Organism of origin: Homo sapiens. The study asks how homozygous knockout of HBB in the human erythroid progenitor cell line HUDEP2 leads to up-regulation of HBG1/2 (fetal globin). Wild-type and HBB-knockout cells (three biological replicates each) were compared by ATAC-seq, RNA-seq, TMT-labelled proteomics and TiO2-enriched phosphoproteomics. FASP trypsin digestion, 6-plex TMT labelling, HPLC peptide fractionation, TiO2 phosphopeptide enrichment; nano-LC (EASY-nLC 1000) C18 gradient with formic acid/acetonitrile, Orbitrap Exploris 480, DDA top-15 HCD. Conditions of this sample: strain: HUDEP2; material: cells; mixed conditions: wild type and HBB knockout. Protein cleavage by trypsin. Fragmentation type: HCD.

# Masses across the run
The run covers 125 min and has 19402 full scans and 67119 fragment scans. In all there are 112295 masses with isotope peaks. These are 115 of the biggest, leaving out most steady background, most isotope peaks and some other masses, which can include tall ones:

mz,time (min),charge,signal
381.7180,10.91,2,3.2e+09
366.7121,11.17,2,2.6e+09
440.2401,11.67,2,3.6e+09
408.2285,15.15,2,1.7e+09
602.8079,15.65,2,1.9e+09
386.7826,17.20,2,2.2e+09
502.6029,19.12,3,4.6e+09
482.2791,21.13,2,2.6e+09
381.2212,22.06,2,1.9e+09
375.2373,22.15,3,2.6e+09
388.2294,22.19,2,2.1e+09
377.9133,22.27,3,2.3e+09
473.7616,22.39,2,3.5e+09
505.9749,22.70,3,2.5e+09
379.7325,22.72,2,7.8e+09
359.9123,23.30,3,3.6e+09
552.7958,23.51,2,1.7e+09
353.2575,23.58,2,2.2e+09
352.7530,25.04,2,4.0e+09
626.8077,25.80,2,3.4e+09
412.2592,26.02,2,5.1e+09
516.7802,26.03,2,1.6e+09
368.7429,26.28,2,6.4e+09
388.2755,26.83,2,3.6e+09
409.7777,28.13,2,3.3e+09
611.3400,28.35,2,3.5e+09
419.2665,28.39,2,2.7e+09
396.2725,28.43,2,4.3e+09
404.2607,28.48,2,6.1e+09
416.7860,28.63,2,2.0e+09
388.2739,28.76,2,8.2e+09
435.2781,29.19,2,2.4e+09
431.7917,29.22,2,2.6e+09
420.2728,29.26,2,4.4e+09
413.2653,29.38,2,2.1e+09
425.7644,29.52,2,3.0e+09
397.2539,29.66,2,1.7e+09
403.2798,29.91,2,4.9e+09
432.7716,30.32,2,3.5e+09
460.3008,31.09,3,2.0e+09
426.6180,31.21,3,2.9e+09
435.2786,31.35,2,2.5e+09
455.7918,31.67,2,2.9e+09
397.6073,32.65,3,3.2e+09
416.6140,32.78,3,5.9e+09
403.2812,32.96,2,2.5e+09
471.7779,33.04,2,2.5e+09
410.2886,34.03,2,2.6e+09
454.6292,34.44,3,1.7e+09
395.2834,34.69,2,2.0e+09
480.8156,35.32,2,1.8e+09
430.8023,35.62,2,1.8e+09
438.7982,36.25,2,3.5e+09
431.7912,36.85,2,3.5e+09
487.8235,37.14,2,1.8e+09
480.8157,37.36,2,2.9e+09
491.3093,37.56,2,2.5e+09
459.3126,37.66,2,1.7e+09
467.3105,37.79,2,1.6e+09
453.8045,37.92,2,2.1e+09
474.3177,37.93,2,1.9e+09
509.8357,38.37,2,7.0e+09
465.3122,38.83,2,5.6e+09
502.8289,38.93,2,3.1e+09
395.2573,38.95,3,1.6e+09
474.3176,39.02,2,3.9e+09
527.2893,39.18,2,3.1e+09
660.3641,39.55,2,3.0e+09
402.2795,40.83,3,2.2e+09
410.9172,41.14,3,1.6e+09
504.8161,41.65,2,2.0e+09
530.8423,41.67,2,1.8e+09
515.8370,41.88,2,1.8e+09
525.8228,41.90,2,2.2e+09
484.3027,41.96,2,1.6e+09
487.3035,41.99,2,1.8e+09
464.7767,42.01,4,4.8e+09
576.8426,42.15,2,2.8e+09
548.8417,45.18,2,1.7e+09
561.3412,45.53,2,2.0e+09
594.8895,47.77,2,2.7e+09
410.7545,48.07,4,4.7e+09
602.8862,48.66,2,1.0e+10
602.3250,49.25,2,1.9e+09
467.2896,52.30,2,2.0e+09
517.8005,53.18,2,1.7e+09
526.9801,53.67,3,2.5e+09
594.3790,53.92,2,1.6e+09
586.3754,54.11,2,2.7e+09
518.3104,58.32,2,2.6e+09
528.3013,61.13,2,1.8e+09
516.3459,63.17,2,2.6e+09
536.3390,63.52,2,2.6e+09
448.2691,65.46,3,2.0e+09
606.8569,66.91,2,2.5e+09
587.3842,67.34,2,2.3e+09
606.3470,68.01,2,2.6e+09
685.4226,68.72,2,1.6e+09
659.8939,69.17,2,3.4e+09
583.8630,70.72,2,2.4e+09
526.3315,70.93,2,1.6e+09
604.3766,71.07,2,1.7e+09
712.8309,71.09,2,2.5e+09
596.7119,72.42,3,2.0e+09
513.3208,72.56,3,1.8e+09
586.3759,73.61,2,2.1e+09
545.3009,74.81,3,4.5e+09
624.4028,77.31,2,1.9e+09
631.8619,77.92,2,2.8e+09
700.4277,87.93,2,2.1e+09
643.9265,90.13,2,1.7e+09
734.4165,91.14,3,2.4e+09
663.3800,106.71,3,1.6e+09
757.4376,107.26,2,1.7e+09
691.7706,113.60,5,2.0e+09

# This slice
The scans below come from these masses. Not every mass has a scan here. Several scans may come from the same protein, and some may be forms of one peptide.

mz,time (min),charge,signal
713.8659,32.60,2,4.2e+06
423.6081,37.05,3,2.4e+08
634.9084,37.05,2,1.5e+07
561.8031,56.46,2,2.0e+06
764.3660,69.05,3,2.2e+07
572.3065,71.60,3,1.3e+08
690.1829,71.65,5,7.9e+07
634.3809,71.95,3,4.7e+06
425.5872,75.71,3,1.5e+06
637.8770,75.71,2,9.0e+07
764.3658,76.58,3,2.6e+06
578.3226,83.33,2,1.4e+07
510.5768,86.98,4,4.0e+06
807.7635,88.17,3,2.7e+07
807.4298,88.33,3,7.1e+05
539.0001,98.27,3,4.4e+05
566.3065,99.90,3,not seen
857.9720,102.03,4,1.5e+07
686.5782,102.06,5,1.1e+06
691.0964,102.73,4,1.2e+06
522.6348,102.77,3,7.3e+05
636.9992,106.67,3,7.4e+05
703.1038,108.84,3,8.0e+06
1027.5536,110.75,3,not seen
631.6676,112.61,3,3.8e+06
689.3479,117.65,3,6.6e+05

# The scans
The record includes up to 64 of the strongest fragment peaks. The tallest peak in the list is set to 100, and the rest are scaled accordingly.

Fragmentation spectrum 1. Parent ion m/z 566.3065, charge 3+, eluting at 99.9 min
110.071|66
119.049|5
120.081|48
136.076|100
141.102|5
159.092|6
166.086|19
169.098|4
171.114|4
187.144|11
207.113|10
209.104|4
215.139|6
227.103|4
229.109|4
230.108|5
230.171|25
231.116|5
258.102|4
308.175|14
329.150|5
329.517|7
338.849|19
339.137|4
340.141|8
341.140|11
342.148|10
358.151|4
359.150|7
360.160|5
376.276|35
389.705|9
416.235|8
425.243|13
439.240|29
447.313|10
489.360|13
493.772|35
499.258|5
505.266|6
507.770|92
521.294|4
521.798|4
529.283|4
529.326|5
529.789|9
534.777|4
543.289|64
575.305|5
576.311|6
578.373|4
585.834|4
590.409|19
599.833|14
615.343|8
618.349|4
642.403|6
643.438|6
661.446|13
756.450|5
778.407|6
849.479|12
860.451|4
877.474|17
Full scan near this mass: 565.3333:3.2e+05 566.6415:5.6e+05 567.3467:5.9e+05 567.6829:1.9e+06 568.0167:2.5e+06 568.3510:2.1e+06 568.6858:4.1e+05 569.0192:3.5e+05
Best match: (tmt)-RNDYVHALVAYF (confident, 99%)
Explained peaks: imm(Y) at 136.076; b6^2 at 507.770; imm(H) at 110.071; b7^2 at 543.289; imm(F) at 120.081; b5^2 at 439.240; whole tag at 230.171; y1 at 166.086; b5 at 877.474; b8^2 at 599.833; b3^2 at 308.175; a5 at 849.479; b4^2 at 389.705; b3 at 615.343; b4 at 778.407; y2 at 329.150; y4 at 499.258; b7-NH3^2 at 534.777; b5-NH3 at 860.451; internal HA at 209.104; internal VA at 171.114

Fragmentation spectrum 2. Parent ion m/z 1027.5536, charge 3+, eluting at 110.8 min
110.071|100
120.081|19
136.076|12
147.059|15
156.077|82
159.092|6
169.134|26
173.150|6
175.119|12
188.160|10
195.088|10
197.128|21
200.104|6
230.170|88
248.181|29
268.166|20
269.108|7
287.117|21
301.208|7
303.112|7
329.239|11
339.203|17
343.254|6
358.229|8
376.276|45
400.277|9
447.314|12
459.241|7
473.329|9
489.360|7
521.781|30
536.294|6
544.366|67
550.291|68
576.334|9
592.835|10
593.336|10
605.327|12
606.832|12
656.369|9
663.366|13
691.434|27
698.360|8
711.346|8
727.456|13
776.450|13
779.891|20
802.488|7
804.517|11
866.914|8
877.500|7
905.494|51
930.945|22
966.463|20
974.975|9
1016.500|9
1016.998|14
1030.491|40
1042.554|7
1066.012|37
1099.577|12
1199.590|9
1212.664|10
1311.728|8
Best match: [+229.1629]-QFASLEHGIVPVTSDC[+71.0371]QYLFPAK[+229.1629] via the M+1 peak (probable, 90%)
Explained peaks: imm(H) at 110.071; whole tag at 230.170; b8^2 at 550.291; y3 at 544.366; b6 at 905.494; y1 at 376.276; b7^2 at 521.781; y4 at 691.434; internal VP-CO at 169.134; internal VP at 197.128; imm(F) at 120.081; b4 at 663.366; b5 at 776.450; y2 at 447.314; b8 at 1099.577; imm(Y) at 136.076; b9^2 at 606.832; y5 at 804.517; b9 at 1212.664; internal HG at 195.088; b10^2 at 656.369; b3 at 576.334; b1 at 358.229; b10 at 1311.728; b7 at 1042.554; internal C[+71.0371]Q at 303.112; a6 at 877.500

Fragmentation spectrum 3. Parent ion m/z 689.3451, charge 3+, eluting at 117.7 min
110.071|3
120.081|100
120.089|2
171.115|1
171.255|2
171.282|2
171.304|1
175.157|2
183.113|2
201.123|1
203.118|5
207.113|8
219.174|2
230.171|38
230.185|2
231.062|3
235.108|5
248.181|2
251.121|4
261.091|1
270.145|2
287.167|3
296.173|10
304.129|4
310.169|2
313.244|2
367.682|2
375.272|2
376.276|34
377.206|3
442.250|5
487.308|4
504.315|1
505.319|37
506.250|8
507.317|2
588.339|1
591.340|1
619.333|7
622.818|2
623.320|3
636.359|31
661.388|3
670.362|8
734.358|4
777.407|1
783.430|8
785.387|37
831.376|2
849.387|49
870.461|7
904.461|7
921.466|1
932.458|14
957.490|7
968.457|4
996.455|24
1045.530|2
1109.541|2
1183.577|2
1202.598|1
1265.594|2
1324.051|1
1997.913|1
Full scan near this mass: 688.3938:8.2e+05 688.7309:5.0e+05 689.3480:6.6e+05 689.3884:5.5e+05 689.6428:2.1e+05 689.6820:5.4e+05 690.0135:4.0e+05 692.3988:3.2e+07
Best match: (tmt)-M(ox)EIDDFLSSFMEK(tmt) (confident, 99%)
Explained peaks: imm(F) at 120.081; b5 at 849.387; whole tag at 230.171; y2 at 505.319; b5-CH4SO at 785.387; y1 at 376.276; y3 at 636.359; b6 at 996.455; b6-CH4SO at 932.458; b4-CH4SO at 670.362; y4 at 783.430; internal SF-CO at 207.113; b2 at 506.250; b3 at 619.333; y6 at 957.490; y5 at 870.461; b2-CH4SO at 442.250; internal SF at 235.108; b4 at 734.358; y2-H2O at 487.308; a6 at 968.457; b1 at 377.206; internal DD at 231.062; y3-NH3^2 at 310.169; b9-H2O at 1265.594; internal LS-H2O at 183.113; b5-H2O at 831.376; b7 at 1109.541; internal LS at 201.123; internal ME at 261.091; a3 at 591.340

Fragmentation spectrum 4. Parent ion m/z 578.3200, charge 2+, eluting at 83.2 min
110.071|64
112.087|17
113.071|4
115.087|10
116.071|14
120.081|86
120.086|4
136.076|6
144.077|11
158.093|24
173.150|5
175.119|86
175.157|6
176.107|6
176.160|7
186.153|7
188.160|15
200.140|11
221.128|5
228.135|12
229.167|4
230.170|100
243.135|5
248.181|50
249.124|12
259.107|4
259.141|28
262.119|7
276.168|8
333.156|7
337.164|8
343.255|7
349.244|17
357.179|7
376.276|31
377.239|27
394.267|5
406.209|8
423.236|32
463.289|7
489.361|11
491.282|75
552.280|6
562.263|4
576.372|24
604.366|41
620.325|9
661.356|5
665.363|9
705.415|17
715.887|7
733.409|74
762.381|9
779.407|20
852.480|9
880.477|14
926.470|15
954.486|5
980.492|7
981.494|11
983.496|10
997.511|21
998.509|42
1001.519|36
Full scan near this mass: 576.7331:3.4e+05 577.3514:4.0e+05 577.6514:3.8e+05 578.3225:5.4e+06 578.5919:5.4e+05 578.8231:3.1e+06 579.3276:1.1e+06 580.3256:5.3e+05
Best match: (tmt)-FNIEFTR (confident, 99%)
Explained peaks: whole tag at 230.170; imm(F) at 120.081; y1 at 175.119; b2 at 491.282; b4 at 733.409; b3 at 604.366; y3 at 423.236; y2-NH3 at 259.141; b1 at 377.239; y1-NH3 at 158.093; a3 at 576.372; y6 at 779.407; a1 at 349.244; a4 at 705.415; imm(R-NH3) at 112.087; b5 at 880.477; internal FT at 249.124; internal NI at 228.135; internal NI-CO at 200.140; y5 at 665.363; y6-NH3 at 762.381; a5 at 852.480; y2 at 276.168; y3-NH3 at 406.209; a2 at 463.289; internal NIE at 357.179; y4 at 552.280; internal FT-CO at 221.128; internal IE at 243.135

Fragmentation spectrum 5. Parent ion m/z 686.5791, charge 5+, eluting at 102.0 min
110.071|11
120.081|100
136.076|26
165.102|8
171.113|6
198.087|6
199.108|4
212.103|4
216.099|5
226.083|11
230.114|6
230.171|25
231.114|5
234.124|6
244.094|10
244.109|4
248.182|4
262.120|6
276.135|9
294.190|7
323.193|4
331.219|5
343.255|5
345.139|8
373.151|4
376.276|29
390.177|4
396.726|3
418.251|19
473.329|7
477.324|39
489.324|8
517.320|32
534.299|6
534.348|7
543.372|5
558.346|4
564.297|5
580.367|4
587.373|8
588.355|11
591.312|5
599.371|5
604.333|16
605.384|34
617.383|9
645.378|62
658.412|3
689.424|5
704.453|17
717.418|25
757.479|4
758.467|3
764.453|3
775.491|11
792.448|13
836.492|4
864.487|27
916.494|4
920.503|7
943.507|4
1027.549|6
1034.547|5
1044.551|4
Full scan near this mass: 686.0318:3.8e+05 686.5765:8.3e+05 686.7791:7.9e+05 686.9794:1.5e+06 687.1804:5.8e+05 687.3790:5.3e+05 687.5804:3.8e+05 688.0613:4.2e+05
Best match: (tmt)-TSVQFQNFSPTVVHPGDLQTQLAVQTK(tmt) (probable, 90%)
Explained peaks: imm(F) at 120.081; b4 at 645.378; y2 at 477.324; y3 at 605.384; b3 at 517.320; y1 at 376.276; whole tag at 230.171; b2 at 418.251; y4 at 704.453; b5 at 792.448; y5 at 775.491; y3-NH3 at 588.355; imm(H) at 110.071; internal QF at 276.135; a4 at 617.383; a3 at 489.324; y3-H2O at 587.373; b6 at 920.503; y3-H2O^2 at 294.190; internal AV at 171.113; internal QT at 230.114; internal NF-CO at 234.124; internal NF at 262.120; b7 at 1034.547; b1 at 331.219; internal QT-H2O at 212.103; internal PT at 199.108; y5-H2O at 757.479; internal FQN at 390.177; a5 at 764.453; y5-NH3 at 758.467

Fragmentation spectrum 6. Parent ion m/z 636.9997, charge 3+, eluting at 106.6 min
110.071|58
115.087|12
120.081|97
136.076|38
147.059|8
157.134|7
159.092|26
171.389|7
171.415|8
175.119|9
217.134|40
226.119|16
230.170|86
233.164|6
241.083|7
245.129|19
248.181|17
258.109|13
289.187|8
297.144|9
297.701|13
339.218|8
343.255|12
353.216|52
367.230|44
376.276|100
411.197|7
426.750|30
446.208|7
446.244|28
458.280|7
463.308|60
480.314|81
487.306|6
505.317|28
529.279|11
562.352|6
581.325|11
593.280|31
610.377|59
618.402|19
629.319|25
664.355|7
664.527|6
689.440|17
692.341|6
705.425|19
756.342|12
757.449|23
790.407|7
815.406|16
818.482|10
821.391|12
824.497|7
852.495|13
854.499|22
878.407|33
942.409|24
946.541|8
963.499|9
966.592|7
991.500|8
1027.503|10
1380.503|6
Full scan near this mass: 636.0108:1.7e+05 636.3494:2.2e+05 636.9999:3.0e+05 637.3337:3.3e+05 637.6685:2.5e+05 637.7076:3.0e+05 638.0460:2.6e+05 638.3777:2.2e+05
Best match: (tmt)-TDM(ox)YEGLPFFSK(tmt) (confident, 99%)
Explained peaks: y1 at 376.276; imm(F) at 120.081; whole tag at 230.170; y2 at 463.308; y3 at 610.377; imm(Y) at 136.076; b6-CH4SO at 878.407; b3 at 593.280; b2 at 446.244; b6 at 942.409; y4 at 757.449; y5 at 854.499; b4 at 756.342; b5-CH4SO at 821.391; b3-CH4SO at 529.279; b7-CH4SO at 991.500; b4-CH4SO at 692.341
Another precursor seems to contribute: (tmt)-HIPQFLQEALEK(tmt)/3 at m/z 637.71, with b2 at 480.314; y2 at 505.317; y3 at 618.402; y4 at 689.440; b4 at 705.425; y5 at 818.482; b5 at 852.495; y6 at 946.541

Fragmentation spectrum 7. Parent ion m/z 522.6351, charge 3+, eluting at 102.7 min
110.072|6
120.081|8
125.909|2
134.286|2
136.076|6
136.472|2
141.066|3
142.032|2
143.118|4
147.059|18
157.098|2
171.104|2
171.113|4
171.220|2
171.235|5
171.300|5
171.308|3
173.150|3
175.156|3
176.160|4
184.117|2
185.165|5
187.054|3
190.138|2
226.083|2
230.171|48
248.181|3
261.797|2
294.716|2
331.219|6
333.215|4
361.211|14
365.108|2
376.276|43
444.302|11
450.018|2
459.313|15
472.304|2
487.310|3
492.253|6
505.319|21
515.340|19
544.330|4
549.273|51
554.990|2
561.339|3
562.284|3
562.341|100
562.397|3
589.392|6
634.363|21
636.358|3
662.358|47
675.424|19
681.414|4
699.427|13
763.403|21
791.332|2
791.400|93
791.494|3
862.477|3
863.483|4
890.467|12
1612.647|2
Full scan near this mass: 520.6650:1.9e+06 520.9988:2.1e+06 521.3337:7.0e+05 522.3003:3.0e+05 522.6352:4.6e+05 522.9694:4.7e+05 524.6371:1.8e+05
Best match: not identified
A peptide near this m/z would explain some peaks: (tmt)-MMGLEVLGEK(tmt)/3 at m/z 522.30, with y1 at 376.276; b2 at 492.253; y2 at 505.319; b3 at 549.273; y3 at 562.341; b4 at 662.358; y4 at 675.424; b5 at 791.400; b6 at 890.467

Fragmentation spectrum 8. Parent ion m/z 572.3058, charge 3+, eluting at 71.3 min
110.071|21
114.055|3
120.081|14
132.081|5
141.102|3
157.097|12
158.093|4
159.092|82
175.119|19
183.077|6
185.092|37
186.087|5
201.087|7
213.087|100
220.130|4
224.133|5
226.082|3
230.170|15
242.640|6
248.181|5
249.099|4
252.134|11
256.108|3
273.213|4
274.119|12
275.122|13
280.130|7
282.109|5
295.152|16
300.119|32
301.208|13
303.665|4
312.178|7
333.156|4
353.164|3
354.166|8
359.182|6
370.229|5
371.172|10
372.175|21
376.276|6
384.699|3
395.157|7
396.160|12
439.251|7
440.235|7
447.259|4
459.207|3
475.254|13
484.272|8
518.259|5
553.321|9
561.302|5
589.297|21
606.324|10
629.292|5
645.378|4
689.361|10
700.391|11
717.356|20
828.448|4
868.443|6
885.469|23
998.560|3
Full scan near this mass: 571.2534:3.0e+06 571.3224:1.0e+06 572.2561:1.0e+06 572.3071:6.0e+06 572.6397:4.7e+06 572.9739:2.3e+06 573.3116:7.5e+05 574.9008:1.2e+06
Best match: [+229.1629]-AC[+71.0371]NQLGQFLQHR (probable, 90%)
Explained peaks: y7 at 885.469; b3 at 589.297; imm(H) at 110.071; b4 at 717.356; y1 at 175.119; y2-NH3 at 295.152; whole tag at 230.170; imm(F) at 120.081; b2 at 475.254; b1 at 301.208; y5 at 700.391; a4 at 689.361; y4 at 553.321; y2 at 312.178; y3 at 440.235; y7-NH3 at 868.443; a3 at 561.302; y6 at 828.448; a2 at 447.259; a1 at 273.213; y1-NH3 at 158.093; internal GQF at 333.156; y8 at 998.560

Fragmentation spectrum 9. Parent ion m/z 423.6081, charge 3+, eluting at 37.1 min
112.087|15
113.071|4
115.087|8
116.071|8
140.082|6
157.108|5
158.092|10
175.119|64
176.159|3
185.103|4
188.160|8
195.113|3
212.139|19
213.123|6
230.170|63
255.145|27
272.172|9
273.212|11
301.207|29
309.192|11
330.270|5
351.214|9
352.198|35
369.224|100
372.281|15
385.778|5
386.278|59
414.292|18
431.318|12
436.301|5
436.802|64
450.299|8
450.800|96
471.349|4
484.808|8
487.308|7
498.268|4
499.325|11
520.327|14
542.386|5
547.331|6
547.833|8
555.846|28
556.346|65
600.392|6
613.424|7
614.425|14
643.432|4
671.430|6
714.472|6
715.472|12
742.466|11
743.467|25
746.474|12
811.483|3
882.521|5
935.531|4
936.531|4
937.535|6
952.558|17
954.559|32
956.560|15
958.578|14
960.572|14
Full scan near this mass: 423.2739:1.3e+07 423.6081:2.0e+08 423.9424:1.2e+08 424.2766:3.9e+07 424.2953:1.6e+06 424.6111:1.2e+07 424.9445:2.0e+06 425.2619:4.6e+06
Best match: (tmt)-ALK(tmt)EPPR (confident, 99%)
Explained peaks: y3 at 369.224; b4^2 at 450.800; y1 at 175.119; whole tag at 230.170; b3^2 at 386.278; y3-NH3 at 352.198; b1 at 301.207; y2-NH3 at 255.145; b2 at 414.292; imm(R-NH3) at 112.087; b5^2 at 499.325; a1 at 273.212; y1-NH3 at 158.092; y2 at 272.172; y3-H2O at 351.214; y6^2 at 484.808; internal K(tmt)E at 487.308; internal LK(tmt)E at 600.392; y1-H2O at 157.108; y4 at 498.268; internal LK(tmt) at 471.349; internal PP at 195.113

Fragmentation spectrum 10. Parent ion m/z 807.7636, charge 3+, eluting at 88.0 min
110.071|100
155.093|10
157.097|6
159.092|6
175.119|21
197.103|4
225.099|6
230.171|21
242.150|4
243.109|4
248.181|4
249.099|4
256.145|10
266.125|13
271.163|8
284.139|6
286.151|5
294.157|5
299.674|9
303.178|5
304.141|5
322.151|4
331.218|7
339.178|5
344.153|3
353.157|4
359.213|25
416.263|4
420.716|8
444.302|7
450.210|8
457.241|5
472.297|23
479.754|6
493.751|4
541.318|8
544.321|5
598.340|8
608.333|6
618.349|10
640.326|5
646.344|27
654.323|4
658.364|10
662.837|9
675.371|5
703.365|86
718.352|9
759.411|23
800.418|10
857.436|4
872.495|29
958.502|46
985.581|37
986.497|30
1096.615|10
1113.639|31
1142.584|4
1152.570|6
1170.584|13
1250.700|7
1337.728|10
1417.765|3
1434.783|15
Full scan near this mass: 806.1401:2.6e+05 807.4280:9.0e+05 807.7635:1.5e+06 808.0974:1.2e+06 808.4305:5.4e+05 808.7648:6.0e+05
Best match: [+229.1629]-ELC[+71.0371]GPWPSHQLLTNQLQR via the M+1 peak (probable, 90%)
Explained peaks: imm(H) at 110.071; b4 at 703.365; a6 at 958.502; y8 at 985.581; y9 at 1113.639; b6 at 986.497; y7 at 872.495; b3 at 646.344; b1 at 359.213; y6 at 759.411; b2 at 472.297; whole tag at 230.171; y1 at 175.119; y12 at 1434.783; internal HQ at 266.125; b8 at 1170.584; a3 at 618.349; internal PW-CO at 256.145; y5 at 658.364; y11 at 1337.728; y9-NH3 at 1096.615; b5 at 800.418; b10^2 at 718.352; internal PSHQ at 450.210; y10 at 1250.700; a1 at 331.218; a2 at 444.302; internal PW at 284.139; b8-H2O at 1152.570; internal SH at 225.099; imm(W) at 159.092; y2-NH3 at 286.151; y2 at 303.178; internal PSH-H2O at 304.141; a4 at 675.371; y4 at 544.321; internal LTNQ at 457.241; a8 at 1142.584; internal SHQ at 353.157; y3 at 416.263; internal QL at 242.150; internal NQ at 243.109; b9^2 at 654.323; internal PSH at 322.151; internal SH-CO at 197.103; y12-NH3 at 1417.765

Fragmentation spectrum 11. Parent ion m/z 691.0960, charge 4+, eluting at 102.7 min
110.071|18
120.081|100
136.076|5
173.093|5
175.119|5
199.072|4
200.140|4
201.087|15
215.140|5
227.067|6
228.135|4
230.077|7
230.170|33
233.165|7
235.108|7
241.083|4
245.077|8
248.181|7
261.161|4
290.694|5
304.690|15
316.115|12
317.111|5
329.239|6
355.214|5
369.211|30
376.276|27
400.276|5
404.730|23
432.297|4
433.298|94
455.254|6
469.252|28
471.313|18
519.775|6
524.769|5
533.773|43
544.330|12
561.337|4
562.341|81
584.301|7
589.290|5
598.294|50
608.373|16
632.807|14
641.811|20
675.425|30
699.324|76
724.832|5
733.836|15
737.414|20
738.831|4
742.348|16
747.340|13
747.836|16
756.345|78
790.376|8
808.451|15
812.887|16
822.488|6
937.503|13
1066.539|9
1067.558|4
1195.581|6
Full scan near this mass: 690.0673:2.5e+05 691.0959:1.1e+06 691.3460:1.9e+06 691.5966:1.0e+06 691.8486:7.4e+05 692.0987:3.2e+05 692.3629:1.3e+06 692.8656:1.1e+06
Best match: (tmt)-VAAHEAEEESDNIAEDFLEGK(tmt) (confident, 99%)
Explained peaks: imm(F) at 120.081; y2 at 433.298; y3 at 562.341; b12^2 at 756.345; b11^2 at 699.324; b9^2 at 598.294; b8^2 at 533.773; whole tag at 230.170; y4 at 675.425; b5^2 at 369.211; b7^2 at 469.252; y1 at 376.276; b6^2 at 404.730; b10^2 at 641.811; b5 at 737.414; imm(H) at 110.071; b3 at 471.313; b4 at 608.373; b12-NH3^2 at 747.836; b13^2 at 812.887; b6 at 808.451; internal EA at 201.087; b4^2 at 304.690; b10-H2O^2 at 632.807; b7 at 937.503; b12-H2O^2 at 747.340; y3-H2O at 544.330; internal AED at 316.115; b8 at 1066.539; internal ED at 245.077; internal DN at 230.077; internal FL-CO at 233.165; y5 at 822.488; internal ED-H2O at 227.067; b1 at 329.239; b9 at 1195.581; b2 at 400.276; b8-H2O^2 at 524.769; internal EA-CO at 173.093; internal SDN at 317.111; b9-H2O^2 at 589.290; internal NI-CO at 200.140; internal FL at 261.161; internal NI at 228.135

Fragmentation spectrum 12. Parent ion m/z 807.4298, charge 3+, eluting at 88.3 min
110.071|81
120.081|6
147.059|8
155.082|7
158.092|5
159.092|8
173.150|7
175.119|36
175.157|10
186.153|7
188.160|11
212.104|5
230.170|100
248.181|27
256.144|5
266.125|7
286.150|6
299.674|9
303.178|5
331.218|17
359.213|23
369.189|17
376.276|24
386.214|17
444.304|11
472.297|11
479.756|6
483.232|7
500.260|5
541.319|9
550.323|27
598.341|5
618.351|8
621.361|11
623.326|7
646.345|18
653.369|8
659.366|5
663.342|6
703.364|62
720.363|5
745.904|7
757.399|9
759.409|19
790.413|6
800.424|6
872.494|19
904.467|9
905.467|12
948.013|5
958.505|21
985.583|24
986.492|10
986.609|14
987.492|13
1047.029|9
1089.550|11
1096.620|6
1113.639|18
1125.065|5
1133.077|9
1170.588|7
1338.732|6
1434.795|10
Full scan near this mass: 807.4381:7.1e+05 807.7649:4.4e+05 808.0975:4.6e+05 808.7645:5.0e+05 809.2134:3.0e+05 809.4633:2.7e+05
Best match: [+229.1629]-ELC[+71.0371]GPWPSHQLLTNQLQR (probable, 90%)
Explained peaks: whole tag at 230.170; imm(H) at 110.071; b4 at 703.364; y1 at 175.119; y8 at 985.583; b1 at 359.213; a6 at 958.505; y7 at 872.494; y6 at 759.409; b3 at 646.345; y9 at 1113.639; a1 at 331.218; b2 at 472.297; a2 at 444.304; y12 at 1434.795; b6 at 986.492; imm(W) at 159.092; a3 at 618.351; b8 at 1170.588; internal GP at 155.082; internal HQ at 266.125; y2-NH3 at 286.150; y9-NH3 at 1096.620; b5 at 800.424; y1-NH3 at 158.092; y2 at 303.178

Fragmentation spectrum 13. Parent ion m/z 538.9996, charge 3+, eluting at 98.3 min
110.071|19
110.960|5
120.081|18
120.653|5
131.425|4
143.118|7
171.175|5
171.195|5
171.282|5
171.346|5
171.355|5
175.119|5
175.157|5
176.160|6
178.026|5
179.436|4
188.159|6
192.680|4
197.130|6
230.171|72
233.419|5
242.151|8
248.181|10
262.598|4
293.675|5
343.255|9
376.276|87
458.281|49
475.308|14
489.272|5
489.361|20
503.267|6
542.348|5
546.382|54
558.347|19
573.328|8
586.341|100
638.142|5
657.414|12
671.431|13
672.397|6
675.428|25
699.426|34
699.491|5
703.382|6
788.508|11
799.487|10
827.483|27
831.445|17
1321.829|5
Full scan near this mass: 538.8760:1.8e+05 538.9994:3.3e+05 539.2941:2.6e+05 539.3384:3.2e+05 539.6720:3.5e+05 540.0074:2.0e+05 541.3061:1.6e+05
Best match: (tmt)-LDQLQLEGLK(tmt) (confident, 99%)
Explained peaks: b3 at 586.341; y1 at 376.276; whole tag at 230.171; y3 at 546.382; b2 at 458.281; b4 at 699.426; b5 at 827.483; y4 at 675.428; y2 at 489.361; a3 at 558.347; a4 at 671.431; y4-H2O at 657.414; y5 at 788.508; a5 at 799.487; b1 at 343.255; internal QL at 242.151

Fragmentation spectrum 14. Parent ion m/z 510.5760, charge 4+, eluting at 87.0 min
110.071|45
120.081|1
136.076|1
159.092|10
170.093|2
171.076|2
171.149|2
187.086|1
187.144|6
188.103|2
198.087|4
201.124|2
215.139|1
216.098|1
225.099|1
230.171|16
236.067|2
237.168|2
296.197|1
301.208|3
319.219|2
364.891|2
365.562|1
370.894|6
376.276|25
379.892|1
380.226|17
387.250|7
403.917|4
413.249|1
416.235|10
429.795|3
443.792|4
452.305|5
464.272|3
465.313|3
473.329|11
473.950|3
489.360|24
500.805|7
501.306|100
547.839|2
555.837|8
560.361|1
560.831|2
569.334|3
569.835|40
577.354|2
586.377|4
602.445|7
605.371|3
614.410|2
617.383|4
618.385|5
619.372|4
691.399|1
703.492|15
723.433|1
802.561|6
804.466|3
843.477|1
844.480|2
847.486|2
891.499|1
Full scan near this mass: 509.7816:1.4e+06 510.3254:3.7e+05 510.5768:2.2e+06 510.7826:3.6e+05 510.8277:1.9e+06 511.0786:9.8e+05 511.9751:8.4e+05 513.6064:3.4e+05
Best match: (tmt)-AN(deam)K(tmt)LDHVVTIIK(tmt) (confident, 99%)
Explained peaks: b5^2 at 501.306; imm(H) at 110.071; b6^2 at 569.835; y1 at 376.276; y2 at 489.360; b6^3 at 380.226; whole tag at 230.171; y4 at 703.492; b2 at 416.235; y3 at 602.445; b3^2 at 387.250; internal TI-CO at 187.144; y5 at 802.561; b4^2 at 443.792; b7^2 at 619.372; internal N(deam)K(tmt)L at 586.377; b1 at 301.208; b6-H2O^2 at 560.831; internal VT at 201.124; b7^3 at 413.249; internal K(tmt)LDH at 723.433; internal TI at 215.139

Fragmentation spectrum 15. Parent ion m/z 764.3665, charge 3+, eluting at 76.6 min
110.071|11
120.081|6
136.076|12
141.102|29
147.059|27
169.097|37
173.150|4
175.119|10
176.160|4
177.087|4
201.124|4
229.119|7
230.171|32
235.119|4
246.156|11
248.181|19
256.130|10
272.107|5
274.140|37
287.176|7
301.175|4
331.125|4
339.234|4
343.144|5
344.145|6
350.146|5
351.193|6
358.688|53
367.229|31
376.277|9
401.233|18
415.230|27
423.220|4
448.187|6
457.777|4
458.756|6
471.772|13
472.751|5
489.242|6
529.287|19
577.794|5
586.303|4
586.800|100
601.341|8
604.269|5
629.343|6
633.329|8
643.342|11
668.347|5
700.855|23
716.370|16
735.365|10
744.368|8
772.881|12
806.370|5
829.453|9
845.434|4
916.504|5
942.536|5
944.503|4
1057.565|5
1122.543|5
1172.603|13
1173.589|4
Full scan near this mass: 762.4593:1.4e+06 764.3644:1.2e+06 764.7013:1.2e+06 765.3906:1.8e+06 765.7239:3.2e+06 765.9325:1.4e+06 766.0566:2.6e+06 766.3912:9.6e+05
Best match: [+229.1629]-HPHDIIDDIN[+0.9840]SGAVEC[+71.0371]PAS (probable, 90%)
Explained peaks: b8^2 at 586.800; b4^2 at 358.688; internal PA at 169.097; y3 at 274.140; whole tag at 230.171; b1 at 367.229; internal PA-CO at 141.102; b5^2 at 415.230; b10^2 at 700.855; b7^2 at 529.287; b4 at 716.370; b6^2 at 471.772; b12^2 at 772.881; imm(H) at 110.071; b9^2 at 643.342; b11-H2O^2 at 735.365; y3-H2O at 256.130; b5 at 829.453; b11^2 at 744.368; b3 at 601.341; internal DI at 229.119; internal IDD at 344.145; y4 at 448.187; internal PHD at 350.146; b6 at 942.536; internal C[+71.0371]PA at 343.144; b8-H2O^2 at 577.794; b7 at 1057.565; internal C[+71.0371]P at 272.107; internal DI-CO at 201.124; a1 at 339.234; internal PH at 235.119; y2 at 177.087; internal N[+0.9840]SGA at 331.125; b3^2 at 301.175

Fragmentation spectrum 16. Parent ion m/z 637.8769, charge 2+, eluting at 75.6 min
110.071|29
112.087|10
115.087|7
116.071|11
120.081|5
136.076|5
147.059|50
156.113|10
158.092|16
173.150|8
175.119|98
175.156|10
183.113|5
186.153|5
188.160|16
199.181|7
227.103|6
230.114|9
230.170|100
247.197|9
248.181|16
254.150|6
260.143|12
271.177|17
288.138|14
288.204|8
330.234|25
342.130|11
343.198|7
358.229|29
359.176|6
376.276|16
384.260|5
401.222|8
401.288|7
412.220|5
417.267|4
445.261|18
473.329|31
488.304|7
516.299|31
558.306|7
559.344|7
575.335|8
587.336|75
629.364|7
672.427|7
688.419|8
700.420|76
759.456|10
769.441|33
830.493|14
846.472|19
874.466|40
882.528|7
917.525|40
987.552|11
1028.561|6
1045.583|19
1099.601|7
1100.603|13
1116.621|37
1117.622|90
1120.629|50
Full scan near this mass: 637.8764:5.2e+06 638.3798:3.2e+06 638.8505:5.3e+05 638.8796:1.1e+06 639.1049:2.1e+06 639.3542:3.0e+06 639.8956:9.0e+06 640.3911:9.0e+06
Best match: [+229.1629]-QSAALC[+71.0371]LLR (probable, 90%)
Explained peaks: whole tag at 230.170; y1 at 175.119; b5 at 700.420; b4 at 587.336; y8 at 917.525; b6 at 874.466; b3 at 516.299; b1 at 358.229; a1 at 330.234; a6 at 846.472; b2 at 445.261; y2-NH3 at 271.177; y1-NH3 at 158.092; y7 at 830.493; internal LC[+71.0371] at 288.138; internal LC[+71.0371]-CO at 260.143; b7 at 987.552; imm(R-NH3) at 112.087; y6 at 759.456; internal SAA at 230.114; y5 at 688.419; y2 at 288.204; y4 at 575.335; internal LC[+71.0371]L at 401.222; y3 at 401.288; a5 at 672.427; y4-NH3 at 558.306; a4 at 559.344; precursor-NH3^2 at 629.364; internal SAAL at 343.198; a3 at 488.304; internal ALC[+71.0371] at 359.176; y3-NH3 at 384.260; a2 at 417.267

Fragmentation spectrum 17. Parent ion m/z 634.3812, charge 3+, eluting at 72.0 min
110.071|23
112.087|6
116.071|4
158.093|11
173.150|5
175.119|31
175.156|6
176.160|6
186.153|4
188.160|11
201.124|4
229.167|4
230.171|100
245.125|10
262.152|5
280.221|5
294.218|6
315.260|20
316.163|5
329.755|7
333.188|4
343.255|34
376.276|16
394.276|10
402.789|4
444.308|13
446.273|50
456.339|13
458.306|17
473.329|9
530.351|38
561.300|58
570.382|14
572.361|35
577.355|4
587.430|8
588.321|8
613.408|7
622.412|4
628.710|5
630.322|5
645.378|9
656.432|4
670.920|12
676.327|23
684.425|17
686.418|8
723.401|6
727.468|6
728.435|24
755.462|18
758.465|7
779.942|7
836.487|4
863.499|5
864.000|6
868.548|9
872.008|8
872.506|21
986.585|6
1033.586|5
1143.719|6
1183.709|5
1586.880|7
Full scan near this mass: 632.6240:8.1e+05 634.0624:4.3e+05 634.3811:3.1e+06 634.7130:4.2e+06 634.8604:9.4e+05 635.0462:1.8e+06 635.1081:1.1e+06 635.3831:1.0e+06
Best match: (tmt)-LINNAIK(tmt)N(deam)DLASR (confident, 99%)
Explained peaks: whole tag at 230.171; y5 at 561.300; y4 at 446.273; b1 at 343.255; y1 at 175.119; b9^2 at 728.435; y6 at 676.327; a1 at 315.260; b5 at 755.462; b4 at 684.425; b3 at 570.382; b2 at 456.339; b8^2 at 670.920; y1-NH3 at 158.093; y2-NH3 at 245.125; b6 at 868.548; internal K(tmt)N(deam)D at 588.321; b7^2 at 613.408; y12^2 at 779.942; imm(R-NH3) at 112.087; y11^2 at 723.401; a5 at 727.468; y2 at 262.152; y3-NH3 at 316.163; y7 at 1033.586; precursor-NH3^3 at 628.710; y3 at 333.188; a4 at 656.432

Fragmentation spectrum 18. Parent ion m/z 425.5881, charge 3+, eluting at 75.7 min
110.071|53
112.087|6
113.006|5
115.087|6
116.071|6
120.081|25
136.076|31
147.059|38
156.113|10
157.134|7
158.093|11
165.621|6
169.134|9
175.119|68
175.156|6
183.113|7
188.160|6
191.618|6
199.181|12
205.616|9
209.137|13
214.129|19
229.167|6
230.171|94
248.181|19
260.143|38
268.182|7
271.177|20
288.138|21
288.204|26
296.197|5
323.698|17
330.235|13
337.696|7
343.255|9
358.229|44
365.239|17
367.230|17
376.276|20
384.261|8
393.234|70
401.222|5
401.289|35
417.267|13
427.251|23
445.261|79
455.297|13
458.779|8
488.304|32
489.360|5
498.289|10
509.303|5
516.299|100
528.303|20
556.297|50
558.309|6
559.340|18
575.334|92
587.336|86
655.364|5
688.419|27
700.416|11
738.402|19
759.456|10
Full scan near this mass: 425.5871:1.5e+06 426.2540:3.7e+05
Same neutral mass as scan 16, in a different charge state and at about the same time. Recurring here: that scan's b4, b5, y1, y2, y3, y4, y5 and y6.
Best match: [+229.1629]-QSAALC[+71.0371]LLR (probable, 90%)
Explained peaks: b3 at 516.299; whole tag at 230.171; y4 at 575.334; b4 at 587.336; b2 at 445.261; y1 at 175.119; b1 at 358.229; internal LC[+71.0371]-CO at 260.143; y3 at 401.289; a3 at 488.304; y5 at 688.419; y2 at 288.204; b2-H2O at 427.251; internal LC[+71.0371] at 288.138; y2-NH3 at 271.177; a4 at 559.340; a1 at 330.235; a2 at 417.267; b5 at 700.416; y1-NH3 at 158.093; y6 at 759.456; b3-H2O at 498.289; y3-NH3 at 384.261; y4-NH3 at 558.309; imm(R-NH3) at 112.087; internal LC[+71.0371]L at 401.222

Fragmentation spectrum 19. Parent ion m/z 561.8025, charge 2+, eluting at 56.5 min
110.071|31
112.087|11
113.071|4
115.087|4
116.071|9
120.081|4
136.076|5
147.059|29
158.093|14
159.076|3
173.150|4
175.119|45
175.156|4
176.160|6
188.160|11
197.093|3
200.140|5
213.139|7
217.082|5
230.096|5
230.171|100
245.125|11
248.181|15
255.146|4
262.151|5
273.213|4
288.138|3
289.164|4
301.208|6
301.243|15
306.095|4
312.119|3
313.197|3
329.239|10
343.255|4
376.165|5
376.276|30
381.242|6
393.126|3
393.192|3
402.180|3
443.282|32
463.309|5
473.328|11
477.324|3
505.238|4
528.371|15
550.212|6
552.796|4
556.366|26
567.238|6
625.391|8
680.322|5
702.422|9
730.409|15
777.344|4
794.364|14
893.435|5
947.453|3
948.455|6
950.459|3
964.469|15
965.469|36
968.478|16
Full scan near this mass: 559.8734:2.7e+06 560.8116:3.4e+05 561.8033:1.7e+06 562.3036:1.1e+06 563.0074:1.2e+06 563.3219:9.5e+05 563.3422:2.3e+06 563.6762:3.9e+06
Best match: [+229.1629]-VNIC[+71.0371]MSR (probable, 90%)
Explained peaks: whole tag at 230.171; y1 at 175.119; b2 at 443.282; b3 at 556.366; b4 at 730.409; a3 at 528.371; a1 at 301.243; y6 at 794.364; y1-NH3 at 158.093; imm(R-NH3) at 112.087; y2-NH3 at 245.125; b1 at 329.239; a4 at 702.422; y4-NH3 at 550.212; y4 at 567.238; y3-NH3 at 376.165; y2 at 262.151; y5 at 680.322; y6-NH3 at 777.344; precursor-H2O^2 at 552.796; internal C[+71.0371]MS at 393.126; y3 at 393.192; internal NIC[+71.0371] at 402.180

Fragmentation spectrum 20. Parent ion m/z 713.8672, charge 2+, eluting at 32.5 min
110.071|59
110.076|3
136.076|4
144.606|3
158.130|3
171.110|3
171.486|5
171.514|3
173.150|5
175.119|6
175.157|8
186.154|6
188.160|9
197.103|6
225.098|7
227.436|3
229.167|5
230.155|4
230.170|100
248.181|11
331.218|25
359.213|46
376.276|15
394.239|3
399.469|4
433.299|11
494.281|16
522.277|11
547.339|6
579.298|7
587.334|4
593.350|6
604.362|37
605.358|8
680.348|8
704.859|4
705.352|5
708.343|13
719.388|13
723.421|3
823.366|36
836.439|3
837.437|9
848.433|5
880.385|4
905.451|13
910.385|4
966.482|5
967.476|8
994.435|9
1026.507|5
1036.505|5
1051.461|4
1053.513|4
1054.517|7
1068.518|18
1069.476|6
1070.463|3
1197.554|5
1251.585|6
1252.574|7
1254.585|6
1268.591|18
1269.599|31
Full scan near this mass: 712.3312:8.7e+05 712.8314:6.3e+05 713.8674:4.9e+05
Best match: (tmt)-EYGEDGNGK(tmt) (confident, 99%)
Explained peaks: whole tag at 230.170; b1 at 359.213; y4 at 604.362; b5 at 823.366; a1 at 331.218; y8 at 1068.518; a2 at 494.281; y1 at 376.276; y7 at 905.451; b4 at 708.343; y5 at 719.388; y2 at 433.299; b2 at 522.277; b7 at 994.435; a4 at 680.348; b3 at 579.298; y3 at 547.339; y6 at 848.433; precursor-NH3^2 at 705.352; b8 at 1051.461; y4-NH3 at 587.334; imm(Y) at 136.076; b6 at 880.385; precursor-H2O^2 at 704.859

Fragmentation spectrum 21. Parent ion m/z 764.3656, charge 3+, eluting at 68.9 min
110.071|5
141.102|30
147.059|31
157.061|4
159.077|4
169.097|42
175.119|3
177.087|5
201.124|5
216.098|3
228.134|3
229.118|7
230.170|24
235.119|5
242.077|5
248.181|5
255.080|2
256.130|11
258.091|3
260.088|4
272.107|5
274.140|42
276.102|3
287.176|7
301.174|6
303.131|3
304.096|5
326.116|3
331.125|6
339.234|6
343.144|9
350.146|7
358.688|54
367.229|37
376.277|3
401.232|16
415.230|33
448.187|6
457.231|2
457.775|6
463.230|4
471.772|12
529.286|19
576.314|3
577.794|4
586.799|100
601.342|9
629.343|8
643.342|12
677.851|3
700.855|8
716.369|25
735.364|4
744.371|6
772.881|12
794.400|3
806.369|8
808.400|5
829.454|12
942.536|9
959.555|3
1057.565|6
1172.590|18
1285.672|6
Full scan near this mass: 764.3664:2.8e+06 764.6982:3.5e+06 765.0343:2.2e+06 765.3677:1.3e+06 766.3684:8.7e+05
The same precursor as scan 15, but 8 min earlier. Shared peaks include scan 15's b8^2, b9^2, b10^2, b11^2, b12^2, y2, y3 and y4.
Best match: [+229.1629]-HPHDIIDDIN[+0.9840]SGAVEC[+71.0371]PAS (probable, 90%)
Explained peaks: b8^2 at 586.799; b4^2 at 358.688; y3 at 274.140; internal PA at 169.097; b1 at 367.229; b5^2 at 415.230; internal PA-CO at 141.102; b4 at 716.369; whole tag at 230.170; b7^2 at 529.286; b8 at 1172.590; b12^2 at 772.881; b9^2 at 643.342; b5 at 829.454; b6^2 at 471.772; y3-H2O at 256.130; b3 at 601.342; internal C[+71.0371]PA at 343.144; b6 at 942.536; b10^2 at 700.855; internal PHD at 350.146; internal DI at 229.118; a1 at 339.234; b11^2 at 744.371; internal N[+0.9840]SGA at 331.125; b3^2 at 301.174; b9 at 1285.672; b7 at 1057.565; y4 at 448.187; b13^2 at 808.400; internal EC[+71.0371] at 304.096; internal PH at 235.119; internal N[+0.9840]SG-H2O at 242.077; internal C[+71.0371]P at 272.107; internal DI-CO at 201.124; imm(H) at 110.071; y2 at 177.087; y2-H2O at 159.077; b11-H2O^2 at 735.364; internal N[+0.9840]SG at 260.088; b8-H2O^2 at 577.794; internal PHDI at 463.230; internal SGA at 216.098; internal PHDII at 576.314; internal EC[+71.0371]-CO at 276.102; internal GAV at 228.134; internal DIID at 457.231

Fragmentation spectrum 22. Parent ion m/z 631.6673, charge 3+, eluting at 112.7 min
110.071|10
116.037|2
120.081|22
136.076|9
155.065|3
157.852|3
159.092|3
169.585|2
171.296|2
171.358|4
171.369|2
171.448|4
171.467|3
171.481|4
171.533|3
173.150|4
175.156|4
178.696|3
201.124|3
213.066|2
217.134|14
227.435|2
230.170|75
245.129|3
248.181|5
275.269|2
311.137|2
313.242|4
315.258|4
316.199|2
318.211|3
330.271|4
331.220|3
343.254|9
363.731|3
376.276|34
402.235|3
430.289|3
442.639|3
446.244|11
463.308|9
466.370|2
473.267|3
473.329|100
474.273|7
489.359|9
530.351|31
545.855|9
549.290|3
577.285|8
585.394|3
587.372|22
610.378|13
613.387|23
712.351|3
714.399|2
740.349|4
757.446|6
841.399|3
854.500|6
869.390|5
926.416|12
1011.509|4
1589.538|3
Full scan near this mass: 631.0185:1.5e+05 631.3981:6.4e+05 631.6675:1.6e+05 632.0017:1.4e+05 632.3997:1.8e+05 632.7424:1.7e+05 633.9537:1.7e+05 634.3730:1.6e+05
Relative to scan 6, the neutral mass is about 16.00 Da lighter. Recurring here: scan 6's b2, y1, y2, y3, y4 and y5. Shifted by that mass: scan 6's b3 to 577.285, b4 to 740.349, b6 to 926.416.
Best match: (tmt)-TDMYEGLPFFSK(tmt) (confident, 99%)
Explained peaks: whole tag at 230.170; y1 at 376.276; imm(F) at 120.081; y3 at 610.378; b6 at 926.416; b2 at 446.244; imm(Y) at 136.076; y2 at 463.308; b3 at 577.285; y5 at 854.500; y4 at 757.446; b5 at 869.390; b4 at 740.349; a5 at 841.399; a4 at 712.351; b1 at 331.220; a3 at 549.290

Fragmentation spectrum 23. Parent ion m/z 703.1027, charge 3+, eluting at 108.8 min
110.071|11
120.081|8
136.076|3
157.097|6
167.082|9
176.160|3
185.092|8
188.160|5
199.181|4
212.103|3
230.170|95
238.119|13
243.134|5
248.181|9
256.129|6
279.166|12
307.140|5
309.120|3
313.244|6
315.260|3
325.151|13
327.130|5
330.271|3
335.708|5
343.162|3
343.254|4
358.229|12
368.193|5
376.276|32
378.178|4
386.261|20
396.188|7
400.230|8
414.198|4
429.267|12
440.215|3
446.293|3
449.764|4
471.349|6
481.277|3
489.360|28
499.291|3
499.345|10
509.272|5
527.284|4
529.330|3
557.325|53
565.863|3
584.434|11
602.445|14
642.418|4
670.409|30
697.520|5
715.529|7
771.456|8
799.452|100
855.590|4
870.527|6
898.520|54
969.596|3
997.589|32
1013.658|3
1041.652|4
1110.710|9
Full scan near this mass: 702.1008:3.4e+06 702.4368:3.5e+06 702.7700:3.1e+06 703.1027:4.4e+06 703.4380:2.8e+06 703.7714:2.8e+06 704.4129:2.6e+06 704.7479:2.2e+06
Best match: (tmt)-QAQIEVVPSAS(-h2o)ALIIK(tmt) (likely, 65%) / (tmt)-QAQIEVVPS(-h2o)ASALIIK(tmt) (unlikely, 20%)
Too few site-determining ions to place the modification firmly.
Explained peaks for the first candidate: b5 at 799.452; whole tag at 230.170; b6 at 898.520; b3 at 557.325; b7 at 997.589; y1 at 376.276; b4 at 670.409; y2 at 489.360; y3 at 602.445; internal PSA-H2O at 238.119; internal PSAS(-h2o) at 325.151; b1 at 358.229; b2 at 429.267; y3-H2O at 584.434; internal PS-H2O at 167.082; y9 at 1110.710; a5 at 771.456; internal PS at 185.092; internal PSAS(-h2o)A at 396.188; y4 at 715.529; y2-H2O at 471.349; a6 at 870.527; internal PSA at 256.129; internal PS-CO at 157.097; internal PSAS(-h2o)AL at 509.272; internal IE at 243.134; y4-H2O at 697.520; a4 at 642.418; y6 at 855.590; a7 at 969.596; a3 at 529.330; internal AS(-h2o)A at 212.103; y8 at 1013.658

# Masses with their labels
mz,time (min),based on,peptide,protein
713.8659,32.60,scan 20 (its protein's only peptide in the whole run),(tmt)-EYGEDGNGK(tmt),CARNMT1 (rests on one peptide)
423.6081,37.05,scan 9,(tmt)-ALK(tmt)EPPR,RPL12
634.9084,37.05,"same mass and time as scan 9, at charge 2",(tmt)-ALK(tmt)EPPR,RPL12
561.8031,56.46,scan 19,[+229.1629]-VNIC[+71.0371]MSR,PNPLA8
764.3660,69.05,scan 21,[+229.1629]-HPHDIIDDIN[+0.9840]SGAVEC[+71.0371]PAS,RPL12
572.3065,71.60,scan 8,[+229.1629]-AC[+71.0371]NQLGQFLQHR,AP2A1 (or a close relative)
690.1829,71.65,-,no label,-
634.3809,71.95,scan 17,(tmt)-LINNAIK(tmt)N(deam)DLASR,AP2A1 (or a close relative)
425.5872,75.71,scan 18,[+229.1629]-QSAALC[+71.0371]LLR,AP2A1 (or a close relative)
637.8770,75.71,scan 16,[+229.1629]-QSAALC[+71.0371]LLR,AP2A1 (or a close relative)
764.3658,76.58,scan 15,[+229.1629]-HPHDIIDDIN[+0.9840]SGAVEC[+71.0371]PAS,RPL12
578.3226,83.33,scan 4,(tmt)-FNIEFTR,PRMT1
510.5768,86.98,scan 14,(tmt)-AN(deam)K(tmt)LDHVVTIIK(tmt),PRMT1
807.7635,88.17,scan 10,[+229.1629]-ELC[+71.0371]GPWPSHQLLTNQLQR via the M+1 peak,THOC5
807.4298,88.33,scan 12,[+229.1629]-ELC[+71.0371]GPWPSHQLLTNQLQR,THOC5
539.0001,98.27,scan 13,(tmt)-LDQLQLEGLK(tmt),PNPLA8
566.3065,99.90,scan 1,(tmt)-RNDYVHALVAYF,PRMT1
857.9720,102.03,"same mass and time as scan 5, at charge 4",(tmt)-TSVQFQNFSPTVVHPGDLQTQLAVQTK(tmt),AP2A1
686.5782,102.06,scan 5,(tmt)-TSVQFQNFSPTVVHPGDLQTQLAVQTK(tmt),AP2A1
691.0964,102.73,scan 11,(tmt)-VAAHEAEEESDNIAEDFLEGK(tmt),VPS37A
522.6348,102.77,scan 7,no label,-
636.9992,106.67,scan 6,(tmt)-TDM(ox)YEGLPFFSK(tmt),PNPLA8
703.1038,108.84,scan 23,(tmt)-QAQIEVVPSAS(-h2o)ALIIK(tmt) (site uncertain),RPL12
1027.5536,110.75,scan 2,[+229.1629]-QFASLEHGIVPVTSDC[+71.0371]QYLFPAK[+229.1629] via the M+1 peak,THOC5
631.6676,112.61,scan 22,(tmt)-TDMYEGLPFFSK(tmt),PNPLA8
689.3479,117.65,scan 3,(tmt)-M(ox)EIDDFLSSFMEK(tmt),VPS37A

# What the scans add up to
- Scans 1, 4 and 14: 3 peptides of Protein arginine N-methyltransferase 1 (PRMT1, Q99873). These scans cover residues 132-143 and 277-294 of its 371 residues.
- Scans 2, 10 and 12: 2 peptides of THO complex subunit 5 (THOC5, Q13769). These scans cover residues 492-514 and 611-628 of its 683 residues.
- Scans 3 and 11: 2 peptides of Vacuolar protein sorting-associated protein 37A (VPS37A, Q8NEZ2). These scans cover residues 336-369 of its 397 residues.
- Scans 5, 8, 16, 17 and 18: 4 peptides of AP-2 complex subunit alpha-1 (AP2A1, O95782). These scans cover residues 111-123, 166-174, 330-341 and 784-810 of its 977 residues. 3 of the peptides could also come from a close relative.
- Scans 6, 13, 19 and 22: 3 peptides of Calcium-independent phospholipase A2-gamma (PNPLA8, Q9NP80). These scans cover residues 97-103, 727-736 and 770-781 of its 782 residues.
- Scans 9, 15, 21 and 23: 3 peptides of Large ribosomal subunit protein uL11 (RPL12, P30050). These scans cover residues 68-90 and 147-165 of its 165 residues.